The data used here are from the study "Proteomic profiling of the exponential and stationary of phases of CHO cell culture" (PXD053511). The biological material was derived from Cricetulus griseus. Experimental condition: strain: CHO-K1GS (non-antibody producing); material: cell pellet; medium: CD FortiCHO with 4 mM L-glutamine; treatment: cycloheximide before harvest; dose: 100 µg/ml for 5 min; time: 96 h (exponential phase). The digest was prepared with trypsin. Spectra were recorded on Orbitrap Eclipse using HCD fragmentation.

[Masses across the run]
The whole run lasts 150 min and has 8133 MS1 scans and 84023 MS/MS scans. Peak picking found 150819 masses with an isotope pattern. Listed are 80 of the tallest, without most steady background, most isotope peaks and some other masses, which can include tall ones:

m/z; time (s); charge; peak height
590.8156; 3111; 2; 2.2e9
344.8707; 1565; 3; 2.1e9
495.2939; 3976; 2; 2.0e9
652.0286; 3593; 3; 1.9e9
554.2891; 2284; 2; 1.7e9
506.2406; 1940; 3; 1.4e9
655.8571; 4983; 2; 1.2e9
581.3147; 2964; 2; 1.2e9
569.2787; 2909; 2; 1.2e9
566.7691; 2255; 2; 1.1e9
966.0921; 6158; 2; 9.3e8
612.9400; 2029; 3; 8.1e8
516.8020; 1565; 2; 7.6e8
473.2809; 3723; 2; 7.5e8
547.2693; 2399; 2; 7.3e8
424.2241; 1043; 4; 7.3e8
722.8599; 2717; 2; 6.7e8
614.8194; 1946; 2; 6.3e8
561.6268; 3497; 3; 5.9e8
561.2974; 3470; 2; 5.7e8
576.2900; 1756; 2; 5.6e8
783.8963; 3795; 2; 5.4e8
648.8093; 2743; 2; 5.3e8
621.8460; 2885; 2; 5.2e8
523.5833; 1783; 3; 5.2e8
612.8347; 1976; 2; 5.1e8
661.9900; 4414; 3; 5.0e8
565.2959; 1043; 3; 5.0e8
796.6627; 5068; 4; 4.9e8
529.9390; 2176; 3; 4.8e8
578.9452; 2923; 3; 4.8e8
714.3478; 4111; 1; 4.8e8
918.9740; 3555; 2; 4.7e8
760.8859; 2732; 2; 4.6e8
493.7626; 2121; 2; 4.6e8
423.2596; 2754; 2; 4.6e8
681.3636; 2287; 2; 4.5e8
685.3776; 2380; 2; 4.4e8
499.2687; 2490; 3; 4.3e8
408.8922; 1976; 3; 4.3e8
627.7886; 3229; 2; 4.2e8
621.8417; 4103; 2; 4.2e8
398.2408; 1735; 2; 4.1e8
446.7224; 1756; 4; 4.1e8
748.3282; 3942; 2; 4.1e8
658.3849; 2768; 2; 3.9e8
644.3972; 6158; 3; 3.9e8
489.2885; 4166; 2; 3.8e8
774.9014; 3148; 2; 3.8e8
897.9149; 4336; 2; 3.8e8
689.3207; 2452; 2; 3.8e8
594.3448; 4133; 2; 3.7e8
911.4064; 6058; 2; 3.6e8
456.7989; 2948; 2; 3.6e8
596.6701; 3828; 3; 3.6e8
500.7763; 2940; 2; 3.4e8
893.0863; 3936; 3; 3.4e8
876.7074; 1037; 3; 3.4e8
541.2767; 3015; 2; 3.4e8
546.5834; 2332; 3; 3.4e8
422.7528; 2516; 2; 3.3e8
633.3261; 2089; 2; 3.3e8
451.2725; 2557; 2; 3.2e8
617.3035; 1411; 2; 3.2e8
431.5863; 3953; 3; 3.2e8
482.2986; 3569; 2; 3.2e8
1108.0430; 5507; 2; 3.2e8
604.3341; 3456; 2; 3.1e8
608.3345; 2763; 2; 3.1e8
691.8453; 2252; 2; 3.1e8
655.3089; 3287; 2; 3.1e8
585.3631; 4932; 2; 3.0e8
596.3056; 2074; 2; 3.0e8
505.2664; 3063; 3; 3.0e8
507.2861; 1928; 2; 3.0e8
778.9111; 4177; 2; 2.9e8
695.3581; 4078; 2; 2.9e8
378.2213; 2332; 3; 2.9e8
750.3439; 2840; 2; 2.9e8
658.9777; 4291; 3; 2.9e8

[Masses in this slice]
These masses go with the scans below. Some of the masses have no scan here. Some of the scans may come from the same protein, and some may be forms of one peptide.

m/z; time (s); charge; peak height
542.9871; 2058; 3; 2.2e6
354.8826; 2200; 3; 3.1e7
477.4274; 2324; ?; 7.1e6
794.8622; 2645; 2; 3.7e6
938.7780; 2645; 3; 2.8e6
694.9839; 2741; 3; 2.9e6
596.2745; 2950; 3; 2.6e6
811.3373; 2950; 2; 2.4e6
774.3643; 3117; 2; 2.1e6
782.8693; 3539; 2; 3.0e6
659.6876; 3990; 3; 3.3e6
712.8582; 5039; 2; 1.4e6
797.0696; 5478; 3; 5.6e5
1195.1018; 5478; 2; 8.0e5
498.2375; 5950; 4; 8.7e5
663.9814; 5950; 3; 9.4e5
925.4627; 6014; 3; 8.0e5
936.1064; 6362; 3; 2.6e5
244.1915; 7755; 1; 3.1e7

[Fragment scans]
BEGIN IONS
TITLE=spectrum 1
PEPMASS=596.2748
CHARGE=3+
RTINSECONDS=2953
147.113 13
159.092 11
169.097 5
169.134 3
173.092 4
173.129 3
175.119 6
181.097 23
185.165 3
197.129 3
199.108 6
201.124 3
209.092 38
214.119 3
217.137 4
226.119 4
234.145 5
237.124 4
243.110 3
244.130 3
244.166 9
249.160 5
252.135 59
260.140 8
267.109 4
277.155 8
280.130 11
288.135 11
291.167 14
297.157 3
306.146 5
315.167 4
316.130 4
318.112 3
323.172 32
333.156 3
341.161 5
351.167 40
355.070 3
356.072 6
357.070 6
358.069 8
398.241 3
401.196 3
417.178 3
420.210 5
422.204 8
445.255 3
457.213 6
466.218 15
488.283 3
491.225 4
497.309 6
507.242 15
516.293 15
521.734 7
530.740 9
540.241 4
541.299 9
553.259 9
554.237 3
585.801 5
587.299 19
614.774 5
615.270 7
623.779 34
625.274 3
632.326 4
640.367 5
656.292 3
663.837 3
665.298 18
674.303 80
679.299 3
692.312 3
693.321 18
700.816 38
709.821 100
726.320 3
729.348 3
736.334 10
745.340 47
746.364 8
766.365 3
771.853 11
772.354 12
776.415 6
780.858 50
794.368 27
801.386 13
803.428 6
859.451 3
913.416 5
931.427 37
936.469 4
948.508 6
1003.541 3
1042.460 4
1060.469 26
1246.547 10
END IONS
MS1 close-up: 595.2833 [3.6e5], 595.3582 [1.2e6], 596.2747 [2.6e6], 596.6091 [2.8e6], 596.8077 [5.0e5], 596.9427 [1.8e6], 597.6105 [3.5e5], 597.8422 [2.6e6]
Rank 1: EPAAATWEHTWSEGSK [99%]
Protein: LIM domain only protein 7 (H671_1g3086, A0A061IHK7)
Ion assignments: y1 at 147.113; immonium W at 159.092; internal PA at 169.097; internal AT at 173.092; a2 at 199.108; b2-18 at 209.092; internal AAA at 214.119; internal AAT-18 at 226.119; y2 at 234.145; internal AAT at 244.130; internal TW-28 at 260.140; internal EH at 267.109; b3-18 at 280.130; internal TW at 288.135; y3 at 291.167; internal AAAT at 315.167; internal WE at 316.130; b4-18 at 351.167; internal TWE at 417.178; y4 at 420.210; b5-18 at 422.204; y8-18^2 at 457.213; y8^2 at 466.218; y5 at 507.242; y9-18^2 at 521.734; y9^2 at 530.740; y15^3 at 553.259; internal TWEH at 554.237; y10-18^2 at 614.774; y10-17^2 at 615.270; y10^2 at 623.779; y11-18^2 at 665.298; y11^2 at 674.303; y6 at 693.321; y12-18^2 at 700.816; y12^2 at 709.821; y13-18^2 at 736.334; y13^2 at 745.340; y14-18^2 at 771.853; y14-18^2 iso1 at 772.354; y14^2 at 780.858; y7 at 794.368; y8-18 at 913.416; y8 at 931.427; y9-18 at 1042.460; y9 at 1060.469; y10 at 1246.547

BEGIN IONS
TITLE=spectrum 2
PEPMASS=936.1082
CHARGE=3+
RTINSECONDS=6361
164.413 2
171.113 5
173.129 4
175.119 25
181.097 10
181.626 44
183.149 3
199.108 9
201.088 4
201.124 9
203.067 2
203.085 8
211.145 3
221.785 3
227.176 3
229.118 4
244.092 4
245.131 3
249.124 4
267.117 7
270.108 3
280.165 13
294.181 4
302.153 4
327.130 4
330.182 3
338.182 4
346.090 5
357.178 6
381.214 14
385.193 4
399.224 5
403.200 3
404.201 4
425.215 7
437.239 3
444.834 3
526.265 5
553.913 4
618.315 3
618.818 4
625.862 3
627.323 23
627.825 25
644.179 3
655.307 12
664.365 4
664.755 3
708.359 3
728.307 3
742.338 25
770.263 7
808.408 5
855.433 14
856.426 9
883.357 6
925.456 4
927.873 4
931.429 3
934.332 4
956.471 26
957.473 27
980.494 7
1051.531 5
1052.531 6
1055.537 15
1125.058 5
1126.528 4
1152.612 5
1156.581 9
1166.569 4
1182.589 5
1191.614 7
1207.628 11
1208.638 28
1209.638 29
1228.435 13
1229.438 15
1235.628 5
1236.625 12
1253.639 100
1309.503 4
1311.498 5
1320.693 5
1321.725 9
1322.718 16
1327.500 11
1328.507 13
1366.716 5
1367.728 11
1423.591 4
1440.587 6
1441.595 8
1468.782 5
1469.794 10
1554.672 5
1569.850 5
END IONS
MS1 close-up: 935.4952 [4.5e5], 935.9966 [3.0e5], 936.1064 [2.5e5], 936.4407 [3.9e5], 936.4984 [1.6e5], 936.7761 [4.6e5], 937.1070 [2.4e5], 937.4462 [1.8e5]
Rank 1: MYSSDDALDDDVLLPTVTLSETSYR [99%]
Protein: LIM domain only protein 7 (H671_1g3086, A0A061IHK7)
Ion assignments: y1 at 175.119; a2 at 267.117; y2 at 338.182; internal DDD at 346.090; internal PTVT at 399.224; y3 at 425.215; y4 at 526.265; y11-18^2 at 618.315; y11-18^2 iso1 at 618.818; y11^2 at 627.323; y11^2 iso1 at 627.825; y5 at 655.307; y6 at 742.338; b7 at 770.263; b8 at 883.357; y8 at 956.471; y8 iso1 at 957.473; y9 at 1055.537; y10 at 1156.581; b11 at 1228.435; b11 iso1 at 1229.438; y11-18 at 1235.628; y11 at 1253.639; b12-18 at 1309.503; b12 at 1327.500; b12 iso1 at 1328.507; y12 at 1366.716; b13 at 1440.587; b13 iso1 at 1441.595

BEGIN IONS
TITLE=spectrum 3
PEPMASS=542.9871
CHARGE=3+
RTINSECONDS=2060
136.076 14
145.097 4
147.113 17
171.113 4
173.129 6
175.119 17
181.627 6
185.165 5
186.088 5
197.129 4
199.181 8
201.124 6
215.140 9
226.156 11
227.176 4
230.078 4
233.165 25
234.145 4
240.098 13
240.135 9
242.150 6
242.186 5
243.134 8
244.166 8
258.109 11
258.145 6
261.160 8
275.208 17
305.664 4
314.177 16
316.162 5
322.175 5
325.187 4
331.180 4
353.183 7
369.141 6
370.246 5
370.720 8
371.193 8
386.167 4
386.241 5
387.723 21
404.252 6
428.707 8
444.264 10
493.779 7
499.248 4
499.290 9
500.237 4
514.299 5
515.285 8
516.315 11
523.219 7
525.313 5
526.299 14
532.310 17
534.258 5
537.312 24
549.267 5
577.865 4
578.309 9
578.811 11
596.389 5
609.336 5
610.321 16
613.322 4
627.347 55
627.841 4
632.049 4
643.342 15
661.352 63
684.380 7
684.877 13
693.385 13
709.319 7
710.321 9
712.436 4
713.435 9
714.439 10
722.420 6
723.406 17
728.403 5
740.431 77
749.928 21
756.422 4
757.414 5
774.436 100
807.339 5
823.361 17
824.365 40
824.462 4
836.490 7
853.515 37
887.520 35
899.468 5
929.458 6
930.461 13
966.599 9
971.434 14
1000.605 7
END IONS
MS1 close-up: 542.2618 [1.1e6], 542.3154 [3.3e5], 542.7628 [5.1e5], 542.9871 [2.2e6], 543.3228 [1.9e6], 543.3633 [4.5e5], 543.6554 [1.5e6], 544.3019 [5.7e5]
Rank 1: KLQEQLLLEQEKK [99%]
Protein: LIM domain only protein 7 (H671_1g3086, A0A061IHK7)
Ion assignments: y1 at 147.113; internal LL-28 at 199.181; internal LE-28 at 215.140; internal LL at 227.176; internal QE-18 at 240.098; internal LQ at 242.150; b2 at 242.186; internal LE at 243.134; internal QE at 258.109; y4-17^2 at 258.145; y2 at 275.208; b5-17^2 at 305.664; b5^2 at 314.177; y5-18^2 at 322.175; y5^2 at 331.180; internal LQE-18 at 353.183; b3 at 370.246; b6^2 at 370.720; internal LQE at 371.193; internal QEQ at 386.167; y3-18 at 386.241; y6^2 at 387.723; y3 at 404.252; y7^2 at 444.264; internal LQEQ at 499.248; b4 at 499.290; internal LEQE at 500.237; y4-18 at 514.299; y4-17 at 515.285; y4 at 532.310; prec-17^3 at 537.312; b5-18 at 609.336; b5-17 at 610.321; b5 at 627.347; y5-18 at 643.342; y5 at 661.352; y11-18^2 at 684.380; y11-17^2 at 684.877; y11^2 at 693.385; a6 at 712.436; b6-18 at 722.420; b6-17 at 723.406; b6 at 740.431; y12^2 at 749.928; y6-18 at 756.422; y6-17 at 757.414; y6 at 774.436; b7-17 at 836.490; b7 at 853.515; y7 at 887.520; b8 at 966.599; y8 at 1000.605

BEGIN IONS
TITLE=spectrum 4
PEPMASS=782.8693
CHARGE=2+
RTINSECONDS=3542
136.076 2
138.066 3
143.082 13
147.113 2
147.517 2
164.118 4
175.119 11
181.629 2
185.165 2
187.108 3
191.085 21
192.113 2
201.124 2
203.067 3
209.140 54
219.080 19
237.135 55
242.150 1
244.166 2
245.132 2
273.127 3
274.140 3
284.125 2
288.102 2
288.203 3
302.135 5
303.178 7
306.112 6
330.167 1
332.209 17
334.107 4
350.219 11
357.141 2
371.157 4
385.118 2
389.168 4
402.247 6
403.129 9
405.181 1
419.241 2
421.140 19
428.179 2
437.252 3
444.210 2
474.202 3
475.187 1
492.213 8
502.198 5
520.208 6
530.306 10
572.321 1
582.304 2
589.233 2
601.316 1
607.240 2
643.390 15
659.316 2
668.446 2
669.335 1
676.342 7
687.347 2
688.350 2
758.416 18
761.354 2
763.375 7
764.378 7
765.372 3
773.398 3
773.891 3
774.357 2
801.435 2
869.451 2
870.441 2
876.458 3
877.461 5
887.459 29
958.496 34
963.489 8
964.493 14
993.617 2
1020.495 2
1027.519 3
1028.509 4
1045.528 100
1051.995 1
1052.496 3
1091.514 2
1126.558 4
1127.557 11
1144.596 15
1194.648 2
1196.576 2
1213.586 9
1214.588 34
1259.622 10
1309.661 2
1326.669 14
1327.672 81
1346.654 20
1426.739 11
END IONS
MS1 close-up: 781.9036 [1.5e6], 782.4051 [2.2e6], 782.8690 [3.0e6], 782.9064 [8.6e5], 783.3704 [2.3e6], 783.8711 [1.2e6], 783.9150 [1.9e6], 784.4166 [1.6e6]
Rank 1: SMSDVSAEDIQNLR [99%]
Protein: LIM domain only protein 7 (H671_1g3086, A0A061IHK7)
Ion assignments: y1 at 175.119; internal VS at 187.108; a2 at 191.085; internal SD at 203.067; b2 at 219.080; internal IQ at 242.150; internal SDV-18 at 284.125; b3-18 at 288.102; y2 at 288.203; internal SDV at 302.135; b3 at 306.112; internal MSD at 334.107; internal SDVS at 389.168; y3 at 402.247; b4-18 at 403.129; b4 at 421.140; a5 at 492.213; b5-18 at 502.198; b5 at 520.208; y4 at 530.306; b6-18 at 589.233; b6 at 607.240; y5 at 643.390; y6 at 758.416; prec-17^2 at 774.357; y7-18 at 869.451; y7-17 at 870.441; y7 at 887.459; y8 at 958.496; y9-18 at 1027.519; y9-17 at 1028.509; y9 at 1045.528; y10 at 1144.596; y11 at 1259.622; y12 at 1346.654
Likely interfering peptide: HVISYSLSPFEQR (2+, m/z 781.90): b2 at 237.135; y2 at 303.178; b3 at 350.219; b4 at 437.252; y5 at 676.342; b6 at 687.347; y6 at 763.375; y7 at 876.458; y8 at 963.489; y9 at 1126.558; y10 at 1213.586; y11 at 1326.669

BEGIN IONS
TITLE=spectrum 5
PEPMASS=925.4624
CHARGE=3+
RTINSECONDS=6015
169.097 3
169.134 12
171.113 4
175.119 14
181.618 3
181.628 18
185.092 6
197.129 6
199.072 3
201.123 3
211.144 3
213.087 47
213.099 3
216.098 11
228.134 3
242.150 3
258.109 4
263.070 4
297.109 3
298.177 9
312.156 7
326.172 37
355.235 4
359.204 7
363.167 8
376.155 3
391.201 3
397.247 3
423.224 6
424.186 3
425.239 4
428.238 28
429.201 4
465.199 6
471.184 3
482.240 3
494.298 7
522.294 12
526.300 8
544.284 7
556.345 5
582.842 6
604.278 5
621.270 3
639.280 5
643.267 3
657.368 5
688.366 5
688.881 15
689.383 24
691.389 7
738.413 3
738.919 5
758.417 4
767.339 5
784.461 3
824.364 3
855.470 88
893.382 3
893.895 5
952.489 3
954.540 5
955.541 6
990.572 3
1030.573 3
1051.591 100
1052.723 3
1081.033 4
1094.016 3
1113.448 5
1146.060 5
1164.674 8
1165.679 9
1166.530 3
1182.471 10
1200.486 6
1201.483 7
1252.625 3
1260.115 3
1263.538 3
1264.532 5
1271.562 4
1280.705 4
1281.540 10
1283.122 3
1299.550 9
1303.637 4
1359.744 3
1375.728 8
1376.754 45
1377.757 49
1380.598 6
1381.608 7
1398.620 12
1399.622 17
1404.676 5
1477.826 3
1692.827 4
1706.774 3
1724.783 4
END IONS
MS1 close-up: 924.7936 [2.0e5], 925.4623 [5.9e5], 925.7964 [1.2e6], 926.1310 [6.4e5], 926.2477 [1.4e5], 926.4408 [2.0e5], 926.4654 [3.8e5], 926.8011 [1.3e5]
Rank 1: SQFFEQGSSDSVVPDLPVPTLNAPSR [99%]
Protein: LIM domain only protein 7 (H671_1g3086, A0A061IHK7)
Ion assignments: internal AP at 169.097; internal VP-28 at 169.134; y1 at 175.119; internal PS at 185.092; internal VP at 197.129; b2-17 at 199.072; internal LP at 211.144; internal PD at 213.087; b2 at 216.098; internal LN at 228.134; internal EQ at 258.109; internal VPT at 298.177; internal VPD at 312.156; internal PDL at 326.172; y3 at 359.204; b3 at 363.167; internal PDLP at 423.224; internal FFE at 424.186; internal VPDL at 425.239; y8^2 at 428.238; internal PDLPV at 522.294; y10^2 at 526.300; y5 at 544.284; y11^2 at 582.842; b5-18 at 621.270; b5 at 639.280; y6 at 657.368; y13^2 at 688.881; y13^2 iso1 at 689.383; y14^2 at 738.413; y14^2 iso1 at 738.919; y7 at 758.417; b6 at 767.339; b7 at 824.364; y8 at 855.470; b8-18 at 893.382; y9 at 954.540; y9 iso1 at 955.541; y10 at 1051.591; b10 at 1113.448; y11 at 1164.674; y11 iso1 at 1165.679; b11-18 at 1182.471; b11 at 1200.486; b11 iso1 at 1201.483; a12 at 1271.562; b12-18 at 1281.540; b12 at 1299.550; y13 at 1376.754; y13 iso1 at 1377.757; b13-18 at 1380.598; b13-18 iso1 at 1381.608; b13 at 1398.620; b13 iso1 at 1399.622
Likely interfering peptide: ILQMAEGIDIGEMPSYDLMLPKPSK (3+, m/z 926.14): b3 at 355.235; y5 at 556.345; y12 at 1375.728; y15 at 1692.827

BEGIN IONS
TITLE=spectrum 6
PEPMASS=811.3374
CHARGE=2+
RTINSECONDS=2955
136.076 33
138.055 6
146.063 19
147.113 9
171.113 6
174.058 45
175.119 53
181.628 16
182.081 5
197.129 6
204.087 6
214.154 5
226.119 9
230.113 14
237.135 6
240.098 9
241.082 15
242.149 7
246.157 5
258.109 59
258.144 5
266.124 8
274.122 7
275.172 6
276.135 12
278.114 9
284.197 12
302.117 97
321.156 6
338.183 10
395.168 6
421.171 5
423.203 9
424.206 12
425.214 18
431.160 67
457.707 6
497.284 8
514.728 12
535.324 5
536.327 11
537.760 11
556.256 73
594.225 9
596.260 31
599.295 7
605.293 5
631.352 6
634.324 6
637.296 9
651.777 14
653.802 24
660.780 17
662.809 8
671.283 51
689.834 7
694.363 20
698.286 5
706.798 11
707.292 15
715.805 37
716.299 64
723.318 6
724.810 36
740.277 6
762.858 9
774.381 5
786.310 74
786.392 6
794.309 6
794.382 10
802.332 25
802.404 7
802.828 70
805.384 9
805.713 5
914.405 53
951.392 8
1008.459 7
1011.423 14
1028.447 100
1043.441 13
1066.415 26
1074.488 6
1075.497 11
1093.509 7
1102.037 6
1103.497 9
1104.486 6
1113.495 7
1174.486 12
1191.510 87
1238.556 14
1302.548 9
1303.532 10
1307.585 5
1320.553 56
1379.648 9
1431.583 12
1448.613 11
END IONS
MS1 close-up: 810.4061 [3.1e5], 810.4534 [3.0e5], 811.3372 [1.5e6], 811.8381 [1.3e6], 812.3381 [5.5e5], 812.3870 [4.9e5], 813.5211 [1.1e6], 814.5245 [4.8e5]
Rank 1: (+42.01)-MQEYNKDDMSYR [99%]
Protein: LIM domain only protein 7 (H671_1g3086, A0A061IHK7)
Ion assignments: immonium Y at 136.076; a1 at 146.063; b1 at 174.058; y1 at 175.119; internal QE-28 at 230.113; internal QE-18 at 240.098; internal QE at 258.109; a2 at 274.122; internal YN at 278.114; b2 at 302.117; y2-17 at 321.156; y2 at 338.183; internal QEY at 421.171; y3 at 425.214; b3 at 431.160; y7^2 at 457.707; y8^2 at 514.728; y4 at 556.256; b4 at 594.225; y9^2 at 596.260; y10-18^2 at 651.777; y10^2 at 660.780; y5 at 671.283; y11-18^2 at 715.805; y11-17^2 at 716.299; y11^2 at 724.810; y6 at 786.310; prec-18^2 at 802.332; prec-17^2 at 802.828; y7 at 914.405; b7 at 951.392; y8-17 at 1011.423; y8 at 1028.447; b8 at 1066.415; y9-17 at 1174.486; y9 at 1191.510; y10-18 at 1302.548; y10-17 at 1303.532; y10 at 1320.553; y11-17 at 1431.583; y11 at 1448.613

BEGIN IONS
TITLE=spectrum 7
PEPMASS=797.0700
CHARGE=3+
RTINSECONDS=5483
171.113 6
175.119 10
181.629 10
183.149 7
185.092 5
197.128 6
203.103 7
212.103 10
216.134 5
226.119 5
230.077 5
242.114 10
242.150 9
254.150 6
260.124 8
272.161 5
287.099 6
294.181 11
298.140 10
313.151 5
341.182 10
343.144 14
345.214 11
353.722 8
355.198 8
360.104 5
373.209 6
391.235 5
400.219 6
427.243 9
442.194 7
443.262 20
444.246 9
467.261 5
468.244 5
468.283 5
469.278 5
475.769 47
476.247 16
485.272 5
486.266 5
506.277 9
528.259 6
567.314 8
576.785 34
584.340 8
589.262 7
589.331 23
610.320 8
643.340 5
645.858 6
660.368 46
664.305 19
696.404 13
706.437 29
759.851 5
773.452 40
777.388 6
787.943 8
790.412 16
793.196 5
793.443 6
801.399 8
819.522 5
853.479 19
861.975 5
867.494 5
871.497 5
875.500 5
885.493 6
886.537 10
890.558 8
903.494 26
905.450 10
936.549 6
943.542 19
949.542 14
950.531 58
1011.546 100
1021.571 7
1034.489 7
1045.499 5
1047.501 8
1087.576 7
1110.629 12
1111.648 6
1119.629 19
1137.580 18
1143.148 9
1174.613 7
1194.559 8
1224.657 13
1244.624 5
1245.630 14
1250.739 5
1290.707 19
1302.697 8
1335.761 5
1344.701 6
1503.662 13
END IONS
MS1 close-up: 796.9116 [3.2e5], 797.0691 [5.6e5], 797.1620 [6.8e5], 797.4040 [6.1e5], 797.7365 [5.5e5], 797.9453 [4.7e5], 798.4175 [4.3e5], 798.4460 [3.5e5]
Rank 1: GSPAEFSQLQVDDEILAINNTK [99%]
Protein: LIM domain only protein 7 (H671_1g3086, A0A061IHK7)
Ion assignments: b3 at 242.114; b4 at 313.151; b5 at 442.194; y4 at 476.247; b6 at 589.262; y5 at 589.331; y6-17 at 643.340; y6 at 660.368; y7 at 773.452; y8 at 886.537; b10 at 1045.499; y11 at 1245.630; y12 at 1344.701; b14 at 1503.662
Likely interfering peptide: GTLVNVPPPFLGMPR (2+, m/z 797.95): y1 at 175.119; b3 at 272.161; b5 at 485.272; b6 at 584.340; b9 at 875.500; y9 at 1011.546; y11 at 1224.657

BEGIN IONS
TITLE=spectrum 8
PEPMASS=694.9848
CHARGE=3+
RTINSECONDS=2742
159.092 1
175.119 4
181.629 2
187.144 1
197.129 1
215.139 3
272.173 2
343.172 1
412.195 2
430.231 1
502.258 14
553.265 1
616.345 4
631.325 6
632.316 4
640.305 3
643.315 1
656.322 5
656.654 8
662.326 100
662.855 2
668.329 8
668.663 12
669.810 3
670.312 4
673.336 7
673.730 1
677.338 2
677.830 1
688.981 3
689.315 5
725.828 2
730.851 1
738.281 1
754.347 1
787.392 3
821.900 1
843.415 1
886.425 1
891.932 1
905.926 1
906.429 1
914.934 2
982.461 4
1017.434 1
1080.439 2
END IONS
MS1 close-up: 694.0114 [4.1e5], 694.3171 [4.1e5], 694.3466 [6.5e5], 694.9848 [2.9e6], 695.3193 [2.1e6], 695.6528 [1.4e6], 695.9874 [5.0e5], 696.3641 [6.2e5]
Rank 1: RGES(+79.97)LDNLDSQRPSSWR [99%]
Protein: LIM domain only protein 7 (H671_1g3086, A0A061IHK7)
Ion assignments: immonium W at 159.092; y1 at 175.119; b3 at 343.172; b4-98 at 412.195; y8^2 at 502.258; y5 at 632.316; b6-98 at 640.305; prec-98^3 at 662.326; y11^2 at 673.336; prec-18^3 at 688.981; prec-17^3 at 689.315; y12^2 at 730.851; b6 at 738.281; b7-98 at 754.347; y13^2 at 787.392; y14-98^2 at 821.900; y15-98^2 at 886.425; b16-98^2 at 905.926; b16-98^2 iso1 at 906.429; y16-98^2 at 914.934; b9-98 at 982.461; b9 at 1080.439

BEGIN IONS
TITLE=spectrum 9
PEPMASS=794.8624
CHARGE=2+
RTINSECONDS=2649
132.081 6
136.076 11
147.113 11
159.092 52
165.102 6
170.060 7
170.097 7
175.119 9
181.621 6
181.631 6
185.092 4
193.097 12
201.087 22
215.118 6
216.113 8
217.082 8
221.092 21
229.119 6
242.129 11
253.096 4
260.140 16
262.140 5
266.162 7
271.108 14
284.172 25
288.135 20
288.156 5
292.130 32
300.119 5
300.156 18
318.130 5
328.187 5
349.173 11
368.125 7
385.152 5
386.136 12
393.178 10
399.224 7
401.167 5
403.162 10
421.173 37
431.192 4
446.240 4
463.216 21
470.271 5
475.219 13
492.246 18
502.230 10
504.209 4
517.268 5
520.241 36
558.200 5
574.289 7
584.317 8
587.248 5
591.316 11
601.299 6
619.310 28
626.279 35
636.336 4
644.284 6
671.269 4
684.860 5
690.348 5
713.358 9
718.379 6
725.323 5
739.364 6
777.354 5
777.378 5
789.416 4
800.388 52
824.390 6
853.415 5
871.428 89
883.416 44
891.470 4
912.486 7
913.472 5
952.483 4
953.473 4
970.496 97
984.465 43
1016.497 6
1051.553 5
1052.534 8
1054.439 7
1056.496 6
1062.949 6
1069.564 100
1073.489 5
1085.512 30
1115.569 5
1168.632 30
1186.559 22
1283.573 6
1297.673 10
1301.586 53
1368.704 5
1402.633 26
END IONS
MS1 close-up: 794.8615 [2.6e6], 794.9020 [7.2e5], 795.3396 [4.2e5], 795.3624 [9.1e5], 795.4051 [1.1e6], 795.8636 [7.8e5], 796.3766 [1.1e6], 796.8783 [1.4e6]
Rank 1: WTDTTTSGIYNSDK [99%]
Protein: LIM domain only protein 7 (H671_1g3086, A0A061IHK7)
Ion assignments: immonium Y at 136.076; y1 at 147.113; immonium W at 159.092; a2 at 260.140; y2 at 262.140; b2 at 288.135; internal TDT-18 at 300.119; internal TDT at 318.130; y3 at 349.173; b3-18 at 385.152; b3 at 403.162; y4 at 463.216; b4 at 504.209; b5-18 at 587.248; y5 at 626.279; y6 at 739.364; y8 at 883.416; y9 at 984.465; y10 at 1085.512; y11 at 1186.559; y12-18 at 1283.573; y12 at 1301.586; y13 at 1402.633
Likely interfering peptide: GYAEVVVASENSVHK (2+, m/z 794.90): b2 at 221.092; y2 at 284.172; b3 at 292.130; b4 at 421.173; y4 at 470.271; b5 at 520.241; y5 at 584.317; b6 at 619.310; y6 at 713.358; b7 at 718.379; b8 at 789.416; y7 at 800.388; y8 at 871.428; y9 at 970.496; y10 at 1069.564; y11 at 1168.632; y12 at 1297.673; y13 at 1368.704

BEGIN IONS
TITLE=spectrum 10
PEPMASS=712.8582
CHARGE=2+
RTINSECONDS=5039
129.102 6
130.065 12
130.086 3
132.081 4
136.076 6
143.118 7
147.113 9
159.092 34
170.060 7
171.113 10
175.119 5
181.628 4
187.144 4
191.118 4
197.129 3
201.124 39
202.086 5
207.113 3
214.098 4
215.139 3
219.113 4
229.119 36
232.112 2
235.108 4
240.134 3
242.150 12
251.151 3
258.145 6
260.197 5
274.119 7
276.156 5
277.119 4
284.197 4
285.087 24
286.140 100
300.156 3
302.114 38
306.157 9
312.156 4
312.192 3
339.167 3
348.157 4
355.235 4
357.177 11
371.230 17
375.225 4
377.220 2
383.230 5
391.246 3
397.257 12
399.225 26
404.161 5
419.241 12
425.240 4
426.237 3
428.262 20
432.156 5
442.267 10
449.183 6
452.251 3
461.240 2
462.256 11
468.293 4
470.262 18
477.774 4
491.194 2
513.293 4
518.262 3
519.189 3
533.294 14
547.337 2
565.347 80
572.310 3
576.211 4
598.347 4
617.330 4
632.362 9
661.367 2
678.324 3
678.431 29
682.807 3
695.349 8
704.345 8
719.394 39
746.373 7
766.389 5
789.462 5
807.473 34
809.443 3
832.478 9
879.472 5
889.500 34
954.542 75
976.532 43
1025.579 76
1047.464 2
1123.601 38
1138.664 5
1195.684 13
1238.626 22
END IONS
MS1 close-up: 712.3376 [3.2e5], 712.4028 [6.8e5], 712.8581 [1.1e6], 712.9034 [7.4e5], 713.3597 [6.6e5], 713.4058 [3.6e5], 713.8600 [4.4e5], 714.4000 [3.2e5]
Rank 1: WDFSGISVASVEK [99%]
Protein: LIM domain only protein 7 (H671_1g3086, A0A061IHK7)
Ion assignments: y1-18 at 129.102; y1-17 at 130.086; y1 at 147.113; immonium W at 159.092; y2-18 at 258.145; a2 at 274.119; y2 at 276.156; b2 at 302.114; internal ISVA at 371.230; y3 at 375.225; b3 at 449.183; y4 at 462.256; y5 at 533.294; y6 at 632.362; prec-17^2 at 704.345; y7 at 719.394; y8 at 832.478; y9 at 889.500; y10 at 976.532; y11 at 1123.601; y12 at 1238.626
Likely interfering peptide: DLGLAFEIPAHIK (2+, m/z 712.40): b2 at 229.119; y2 at 260.197; b3 at 286.140; y3 at 397.257; b4 at 399.225; y4 at 468.293; b5 at 470.262; y5 at 565.347; b6 at 617.330; y6 at 678.431; b7 at 746.373; y7 at 807.473; y8 at 954.542; y9 at 1025.579; y10 at 1138.664; y11 at 1195.684

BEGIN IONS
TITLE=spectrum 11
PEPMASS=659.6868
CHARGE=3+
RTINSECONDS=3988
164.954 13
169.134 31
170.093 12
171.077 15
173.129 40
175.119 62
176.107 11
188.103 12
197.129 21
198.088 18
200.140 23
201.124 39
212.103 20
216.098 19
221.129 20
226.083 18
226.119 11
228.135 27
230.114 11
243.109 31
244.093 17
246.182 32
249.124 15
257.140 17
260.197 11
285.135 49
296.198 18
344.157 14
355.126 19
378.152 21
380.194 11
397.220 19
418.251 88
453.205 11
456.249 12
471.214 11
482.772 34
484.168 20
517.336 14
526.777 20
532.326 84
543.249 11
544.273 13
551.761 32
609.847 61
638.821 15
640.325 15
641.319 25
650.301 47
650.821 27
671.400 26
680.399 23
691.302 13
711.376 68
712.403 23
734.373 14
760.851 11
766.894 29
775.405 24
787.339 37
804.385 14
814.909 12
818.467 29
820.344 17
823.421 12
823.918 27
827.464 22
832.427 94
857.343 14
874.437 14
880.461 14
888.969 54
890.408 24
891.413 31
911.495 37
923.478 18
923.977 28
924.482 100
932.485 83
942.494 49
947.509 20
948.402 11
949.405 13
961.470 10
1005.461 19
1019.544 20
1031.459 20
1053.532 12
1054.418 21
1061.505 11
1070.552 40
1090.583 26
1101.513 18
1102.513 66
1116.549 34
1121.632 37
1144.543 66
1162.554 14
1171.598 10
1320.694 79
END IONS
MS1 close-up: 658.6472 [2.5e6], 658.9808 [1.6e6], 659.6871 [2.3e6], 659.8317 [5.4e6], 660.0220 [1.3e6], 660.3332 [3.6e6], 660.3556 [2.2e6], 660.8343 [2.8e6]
Rank 1: ISINQTPGNKPDFGFTIK [99%]
Protein: LIM domain only protein 7 (H671_1g3086, A0A061IHK7)
Ion assignments: a2 at 173.129; b2 at 201.124; y2 at 260.197; b3-18 at 296.198; internal NQT at 344.157; internal PGNK at 397.220; b6-17 at 640.325; y13^2 at 711.376; y6 at 712.403; y14-17^2 at 766.894; y14^2 at 775.405; y15-18^2 at 823.421; y15-17^2 at 823.918; y15^2 at 832.427; y16-17^2 at 880.461; y16^2 at 888.969; y17-18^2 at 923.478; y17-17^2 at 923.977; y8 at 924.482; y17^2 at 932.485; y12 at 1320.694

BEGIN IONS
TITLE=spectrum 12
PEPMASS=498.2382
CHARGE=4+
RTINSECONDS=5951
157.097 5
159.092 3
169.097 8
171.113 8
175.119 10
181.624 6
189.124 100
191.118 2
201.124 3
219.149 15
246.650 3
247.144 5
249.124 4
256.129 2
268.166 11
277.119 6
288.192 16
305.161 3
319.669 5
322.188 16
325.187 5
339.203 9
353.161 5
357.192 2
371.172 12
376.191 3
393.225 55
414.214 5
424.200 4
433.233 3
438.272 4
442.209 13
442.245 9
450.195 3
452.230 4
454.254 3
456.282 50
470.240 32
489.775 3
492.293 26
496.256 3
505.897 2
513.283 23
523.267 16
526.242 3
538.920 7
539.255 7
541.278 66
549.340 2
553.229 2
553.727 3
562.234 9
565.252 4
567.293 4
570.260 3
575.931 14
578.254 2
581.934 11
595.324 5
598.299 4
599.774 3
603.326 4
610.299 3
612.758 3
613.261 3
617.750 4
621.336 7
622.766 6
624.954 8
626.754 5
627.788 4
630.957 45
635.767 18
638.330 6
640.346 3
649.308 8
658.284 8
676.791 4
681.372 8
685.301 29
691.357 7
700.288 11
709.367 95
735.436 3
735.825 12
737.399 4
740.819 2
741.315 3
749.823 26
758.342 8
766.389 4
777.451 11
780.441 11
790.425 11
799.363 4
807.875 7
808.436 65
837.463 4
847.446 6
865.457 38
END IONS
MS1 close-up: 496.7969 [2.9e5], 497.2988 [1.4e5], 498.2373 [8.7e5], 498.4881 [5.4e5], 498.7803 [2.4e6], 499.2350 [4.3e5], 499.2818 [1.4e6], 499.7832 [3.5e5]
Rank 1: VFEVSLADLQNDEVAFR with a calcium ion in place of two protons (+37.947 Da); the site is not settled [90%]
Protein: Small ribosomal subunit protein eS1 (Rps3a, G3HKG8)
Ion assignments: y1 at 175.119; a2 at 219.149; y4^2 at 246.650; b2 at 247.144; y2-17 at 305.161; y2 at 322.188; b3 at 376.191; y3 at 393.225; y4 at 492.293; y5-18 at 603.326; y5 at 621.336; y10^2 at 622.766; y11^2 at 658.284; y13-17^2 at 749.823; y13^2 at 758.342; y14-17^2 at 799.363; y14^2 at 807.875

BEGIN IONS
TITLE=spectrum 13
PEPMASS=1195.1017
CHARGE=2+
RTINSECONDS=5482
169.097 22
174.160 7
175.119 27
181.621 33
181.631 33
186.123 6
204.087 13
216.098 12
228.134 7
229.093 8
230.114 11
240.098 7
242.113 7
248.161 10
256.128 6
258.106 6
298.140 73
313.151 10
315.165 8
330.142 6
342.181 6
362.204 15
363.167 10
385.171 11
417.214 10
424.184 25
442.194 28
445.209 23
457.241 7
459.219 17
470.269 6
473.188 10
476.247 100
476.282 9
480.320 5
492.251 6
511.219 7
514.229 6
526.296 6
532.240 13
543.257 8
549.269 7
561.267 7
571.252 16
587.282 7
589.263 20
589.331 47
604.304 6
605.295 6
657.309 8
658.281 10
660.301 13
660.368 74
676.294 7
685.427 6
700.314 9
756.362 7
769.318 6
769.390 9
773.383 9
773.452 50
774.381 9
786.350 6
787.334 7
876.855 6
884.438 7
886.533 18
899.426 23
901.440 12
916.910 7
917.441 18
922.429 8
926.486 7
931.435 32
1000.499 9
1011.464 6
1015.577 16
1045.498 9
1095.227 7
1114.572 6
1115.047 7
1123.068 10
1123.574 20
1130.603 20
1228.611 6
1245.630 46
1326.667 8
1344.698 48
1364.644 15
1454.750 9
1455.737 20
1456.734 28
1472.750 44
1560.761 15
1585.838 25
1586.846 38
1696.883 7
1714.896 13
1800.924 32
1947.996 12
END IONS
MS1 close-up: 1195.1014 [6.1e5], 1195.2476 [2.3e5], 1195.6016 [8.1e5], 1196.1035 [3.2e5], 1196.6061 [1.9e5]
The same neutral mass as scan 7, in a different charge state and at about the same time. The peaks in common include scan 7's b10, y4, y5, y6, y7, y8, y11 and y12.
Rank 1: GSPAEFSQLQVDDEILAINNTK [99%]
Protein: LIM domain only protein 7 (H671_1g3086, A0A061IHK7)
Ion assignments: internal PA at 169.097; internal SQ at 216.098; internal QV at 228.134; internal NN at 229.093; b3 at 242.113; y2 at 248.161; internal SPA at 256.128; internal PAE at 298.140; b4 at 313.151; internal NNT at 330.142; y3 at 362.204; internal FSQ at 363.167; internal SPAE at 385.171; b5-18 at 424.184; b5 at 442.194; internal PAEF at 445.209; internal SQLQ at 457.241; y4-17 at 459.219; internal DDEI at 473.188; y4 at 476.247; internal PAEFS at 532.240; a6 at 561.267; b6-18 at 571.252; b6 at 589.263; y5 at 589.331; b7-18 at 658.281; internal PAEFSQ at 660.301; y6 at 660.368; b7 at 676.294; y7 at 773.452; b8-18 at 786.350; b8-17 at 787.334; y8 at 886.533; b9-18 at 899.426; b9 at 917.441; y9 at 1015.577; b10 at 1045.498; y20^2 at 1123.068; y20^2 iso1 at 1123.574; y10 at 1130.603; y11-17 at 1228.611; y11 at 1245.630; y12 at 1344.698; y13-18 at 1454.750; y13-17 at 1455.737; y13-17 iso1 at 1456.734; y13 at 1472.750; y14 at 1585.838; y14 iso1 at 1586.846; y15-17 at 1696.883; y16 at 1800.924; y17 at 1947.996
Likely interfering peptide: ESGPTLDMPVPSSFNDITQEAR (2+, m/z 1196.06): y1 at 175.119; y5 at 604.304; b7 at 700.314; y12 at 1364.644; y14 at 1560.761

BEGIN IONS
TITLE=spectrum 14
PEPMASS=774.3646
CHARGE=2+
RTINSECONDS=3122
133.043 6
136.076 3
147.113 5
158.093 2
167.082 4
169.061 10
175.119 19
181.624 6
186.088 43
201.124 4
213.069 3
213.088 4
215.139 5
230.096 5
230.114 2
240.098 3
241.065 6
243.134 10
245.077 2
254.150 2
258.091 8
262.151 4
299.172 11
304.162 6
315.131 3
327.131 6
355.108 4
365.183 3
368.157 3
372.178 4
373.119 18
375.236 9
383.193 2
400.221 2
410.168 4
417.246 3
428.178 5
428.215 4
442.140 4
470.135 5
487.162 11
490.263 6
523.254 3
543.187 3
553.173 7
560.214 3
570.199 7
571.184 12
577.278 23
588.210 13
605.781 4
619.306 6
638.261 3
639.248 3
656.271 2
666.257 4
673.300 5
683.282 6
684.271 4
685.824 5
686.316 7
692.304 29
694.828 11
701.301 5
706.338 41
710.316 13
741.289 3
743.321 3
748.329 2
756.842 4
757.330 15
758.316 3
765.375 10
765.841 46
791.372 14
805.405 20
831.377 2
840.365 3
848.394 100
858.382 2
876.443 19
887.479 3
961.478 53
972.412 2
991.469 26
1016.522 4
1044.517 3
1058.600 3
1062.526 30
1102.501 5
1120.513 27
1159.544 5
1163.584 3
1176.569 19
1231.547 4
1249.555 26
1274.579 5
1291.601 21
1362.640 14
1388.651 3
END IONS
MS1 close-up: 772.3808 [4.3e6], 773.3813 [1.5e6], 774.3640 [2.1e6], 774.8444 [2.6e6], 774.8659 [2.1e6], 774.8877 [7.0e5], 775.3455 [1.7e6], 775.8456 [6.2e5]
Rank 1: GQLEEDAVSEDLSR [99%]
Protein: LIM domain only protein 7 (H671_1g3086, A0A061IHK7)
Ion assignments: a2 at 158.093; b2-17 at 169.061; y1 at 175.119; b2 at 186.088; y2 at 262.151; b3 at 299.172; internal LEE at 372.178; y3 at 375.236; a4 at 400.221; b4 at 428.215; y4 at 490.263; y5 at 619.306; y6 at 706.338; b7 at 743.321; y7 at 805.405; y8 at 876.443; y9 at 991.469; y10-18 at 1102.501; y10 at 1120.513; y11-18 at 1231.547; y11 at 1249.555; y12 at 1362.640
Likely interfering peptide: C(+57.02)PDNTLGVDC(+57.02)IER (2+, m/z 774.84): b2 at 258.091; y2 at 304.162; b3 at 373.119; y3 at 417.246; b4 at 487.162; y4 at 577.278; b5 at 588.210; y5 at 692.304; b7 at 758.316; y6 at 791.372; y7 at 848.394; y8 at 961.478; b9 at 972.412; y9 at 1062.526; y10 at 1176.569; y11 at 1291.601; y12 at 1388.651

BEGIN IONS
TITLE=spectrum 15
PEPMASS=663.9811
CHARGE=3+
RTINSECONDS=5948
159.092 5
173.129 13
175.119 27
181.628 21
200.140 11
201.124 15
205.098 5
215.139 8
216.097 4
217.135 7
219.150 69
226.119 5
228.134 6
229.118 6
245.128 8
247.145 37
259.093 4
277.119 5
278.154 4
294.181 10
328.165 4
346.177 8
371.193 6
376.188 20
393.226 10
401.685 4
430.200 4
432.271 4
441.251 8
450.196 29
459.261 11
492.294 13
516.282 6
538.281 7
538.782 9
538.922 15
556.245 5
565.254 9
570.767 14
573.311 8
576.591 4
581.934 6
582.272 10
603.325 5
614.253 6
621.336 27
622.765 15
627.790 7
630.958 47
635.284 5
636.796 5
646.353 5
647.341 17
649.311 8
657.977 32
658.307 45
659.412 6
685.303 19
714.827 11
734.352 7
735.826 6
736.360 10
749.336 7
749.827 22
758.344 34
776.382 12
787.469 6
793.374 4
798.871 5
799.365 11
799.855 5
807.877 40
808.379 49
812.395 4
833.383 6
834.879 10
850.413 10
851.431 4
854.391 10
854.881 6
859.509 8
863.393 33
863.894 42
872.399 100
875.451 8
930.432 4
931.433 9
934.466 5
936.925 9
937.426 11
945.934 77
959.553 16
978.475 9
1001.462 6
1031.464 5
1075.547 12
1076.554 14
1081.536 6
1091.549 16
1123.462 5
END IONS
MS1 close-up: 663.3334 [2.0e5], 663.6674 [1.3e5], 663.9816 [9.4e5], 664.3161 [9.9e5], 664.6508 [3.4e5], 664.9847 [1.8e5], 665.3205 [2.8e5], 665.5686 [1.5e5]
The same neutral mass as scan 12, in a different charge state and at about the same time. Recurring here: that scan's b3, y1, y3, y4, y5, y10^2, y13^2 and y14^2.
Rank 1: VFEVSLADLQNDEVAFR with a calcium ion in place of two protons (+37.947 Da); the site is not settled [90%]
Protein: Small ribosomal subunit protein eS1 (Rps3a, G3HKG8)
Ion assignments: internal SL-28 at 173.129; y1 at 175.119; internal SL at 201.124; a2 at 219.150; internal EV at 229.118; b2 at 247.145; internal FE at 277.119; b3 at 376.188; y3 at 393.226; y4 at 492.294; y14^3 at 538.922; y15^3 at 581.934; y15^3 iso1 at 582.272; y5-18 at 603.325; y10-17^2 at 614.253; y5 at 621.336; y10^2 at 622.765; y16^3 at 630.958; prec-18^3 at 657.977; prec-17^3 at 658.307; y12^2 at 714.827; y6 at 736.360; y13-18^2 at 749.336; y13-17^2 at 749.827; y13^2 at 758.344; y14-18^2 at 798.871; y14-17^2 at 799.365; y14^2 at 807.877; y14^2 iso1 at 808.379; y7-17 at 833.383; y7 at 850.413; y15-18^2 at 863.393; y15-17^2 at 863.894; y15^2 at 872.399; y16-18^2 at 936.925; y16-17^2 at 937.426; y16^2 at 945.934; y8 at 978.475; y9 at 1091.549

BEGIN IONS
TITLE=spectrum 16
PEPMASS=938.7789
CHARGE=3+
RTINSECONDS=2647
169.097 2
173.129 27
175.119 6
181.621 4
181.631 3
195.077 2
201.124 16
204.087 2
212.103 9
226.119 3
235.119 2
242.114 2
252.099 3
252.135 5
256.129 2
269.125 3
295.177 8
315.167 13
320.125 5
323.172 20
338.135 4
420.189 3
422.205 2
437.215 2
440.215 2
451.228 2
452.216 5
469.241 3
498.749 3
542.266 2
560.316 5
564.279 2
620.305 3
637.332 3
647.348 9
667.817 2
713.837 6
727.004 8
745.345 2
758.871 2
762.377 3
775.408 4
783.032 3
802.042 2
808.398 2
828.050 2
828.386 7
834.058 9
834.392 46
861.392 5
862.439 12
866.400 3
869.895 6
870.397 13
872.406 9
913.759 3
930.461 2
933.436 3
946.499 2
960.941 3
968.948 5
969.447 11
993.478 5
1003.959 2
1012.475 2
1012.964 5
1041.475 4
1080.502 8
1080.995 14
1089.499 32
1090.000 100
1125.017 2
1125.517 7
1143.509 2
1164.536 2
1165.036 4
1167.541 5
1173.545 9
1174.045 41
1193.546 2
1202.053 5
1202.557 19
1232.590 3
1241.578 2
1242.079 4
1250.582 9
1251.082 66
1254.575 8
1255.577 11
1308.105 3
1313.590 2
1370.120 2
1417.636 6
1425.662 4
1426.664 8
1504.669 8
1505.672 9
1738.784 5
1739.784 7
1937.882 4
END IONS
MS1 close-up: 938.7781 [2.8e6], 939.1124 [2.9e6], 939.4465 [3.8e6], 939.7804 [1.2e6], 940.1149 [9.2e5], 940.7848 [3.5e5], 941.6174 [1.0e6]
Rank 1: SINPGPAPGSPTPHSYSSSMSQSGSQLR [99%]
Protein: LIM domain only protein 7 (H671_1g3086, A0A061IHK7)
Ion assignments: a2 at 173.129; y1 at 175.119; b2 at 201.124; internal GPA at 226.119; internal PGS at 242.114; internal PGP at 252.135; internal NPG at 269.125; b3 at 315.167; internal SYS-18 at 320.125; internal PGPA at 323.172; internal SYS at 338.135; internal PGSPT at 440.215; b5-18 at 451.228; b5-17 at 452.216; b5 at 469.241; y5 at 560.316; b7-17 at 620.305; b7 at 637.332; y6 at 647.348; y7 at 775.408; y25^3 at 834.058; y8 at 862.439; y16^2 at 869.895; y18^2 at 968.948; y9 at 993.478; y10 at 1080.502; y21-17^2 at 1080.995; y21^2 at 1089.499; y22^2 at 1125.017; y23-18^2 at 1164.536; y23-17^2 at 1165.036; y11 at 1167.541; y23^2 at 1173.545; y24-17^2 at 1193.546; y24^2 at 1202.053; y25-18^2 at 1241.578; y25-17^2 at 1242.079; y25^2 at 1250.582; y12 at 1254.575; y12 iso1 at 1255.577; y13 at 1417.636; y14 at 1504.669; y14 iso1 at 1505.672; y16 at 1738.784; y16 iso1 at 1739.784

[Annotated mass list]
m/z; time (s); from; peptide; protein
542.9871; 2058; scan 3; KLQEQLLLEQEKK; LIM domain only protein 7 (A0A061IHK7)
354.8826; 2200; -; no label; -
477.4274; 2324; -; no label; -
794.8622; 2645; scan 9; WTDTTTSGIYNSDK; LIM domain only protein 7 (A0A061IHK7)
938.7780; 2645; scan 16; SINPGPAPGSPTPHSYSSSMSQSGSQLR; LIM domain only protein 7 (A0A061IHK7)
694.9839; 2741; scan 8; RGES(+79.97)LDNLDSQRPSSWR; LIM domain only protein 7 (A0A061IHK7)
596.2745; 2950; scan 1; EPAAATWEHTWSEGSK; LIM domain only protein 7 (A0A061IHK7)
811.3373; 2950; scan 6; (+42.01)-MQEYNKDDMSYR; LIM domain only protein 7 (A0A061IHK7)
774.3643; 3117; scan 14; GQLEEDAVSEDLSR; LIM domain only protein 7 (A0A061IHK7)
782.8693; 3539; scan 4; SMSDVSAEDIQNLR; LIM domain only protein 7 (A0A061IHK7)
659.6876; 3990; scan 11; ISINQTPGNKPDFGFTIK; LIM domain only protein 7 (A0A061IHK7)
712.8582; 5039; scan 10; WDFSGISVASVEK; LIM domain only protein 7 (A0A061IHK7)
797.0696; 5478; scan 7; GSPAEFSQLQVDDEILAINNTK; LIM domain only protein 7 (A0A061IHK7)
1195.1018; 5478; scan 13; GSPAEFSQLQVDDEILAINNTK; LIM domain only protein 7 (A0A061IHK7)
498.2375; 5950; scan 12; VFEVSLADLQNDEVAFR with a calcium ion in place of two protons (+37.947 Da); the site is not settled; Rps3a
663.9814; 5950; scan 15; VFEVSLADLQNDEVAFR, carrying a calcium ion in place of two protons (+37.947 Da) at an undetermined site; Rps3a
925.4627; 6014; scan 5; SQFFEQGSSDSVVPDLPVPTLNAPSR; LIM domain only protein 7 (A0A061IHK7)
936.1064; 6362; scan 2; MYSSDDALDDDVLLPTVTLSETSYR; LIM domain only protein 7 (A0A061IHK7)
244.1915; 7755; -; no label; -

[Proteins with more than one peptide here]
- Scans 1, 2, 3, 4, 5, 6, 7, 8, 9, 10, 11, 13, 14 and 16: 13 peptides of LIM domain only protein 7 (H671_1g3086, A0A061IHK7). These scans cover residues 273-284, 691-704, 786-810, 1066-1118, 1157-1170, 1221-1246, 1317-1332, 1347-1373, 1557-1573 and 1625-1652 of its 1729 residues.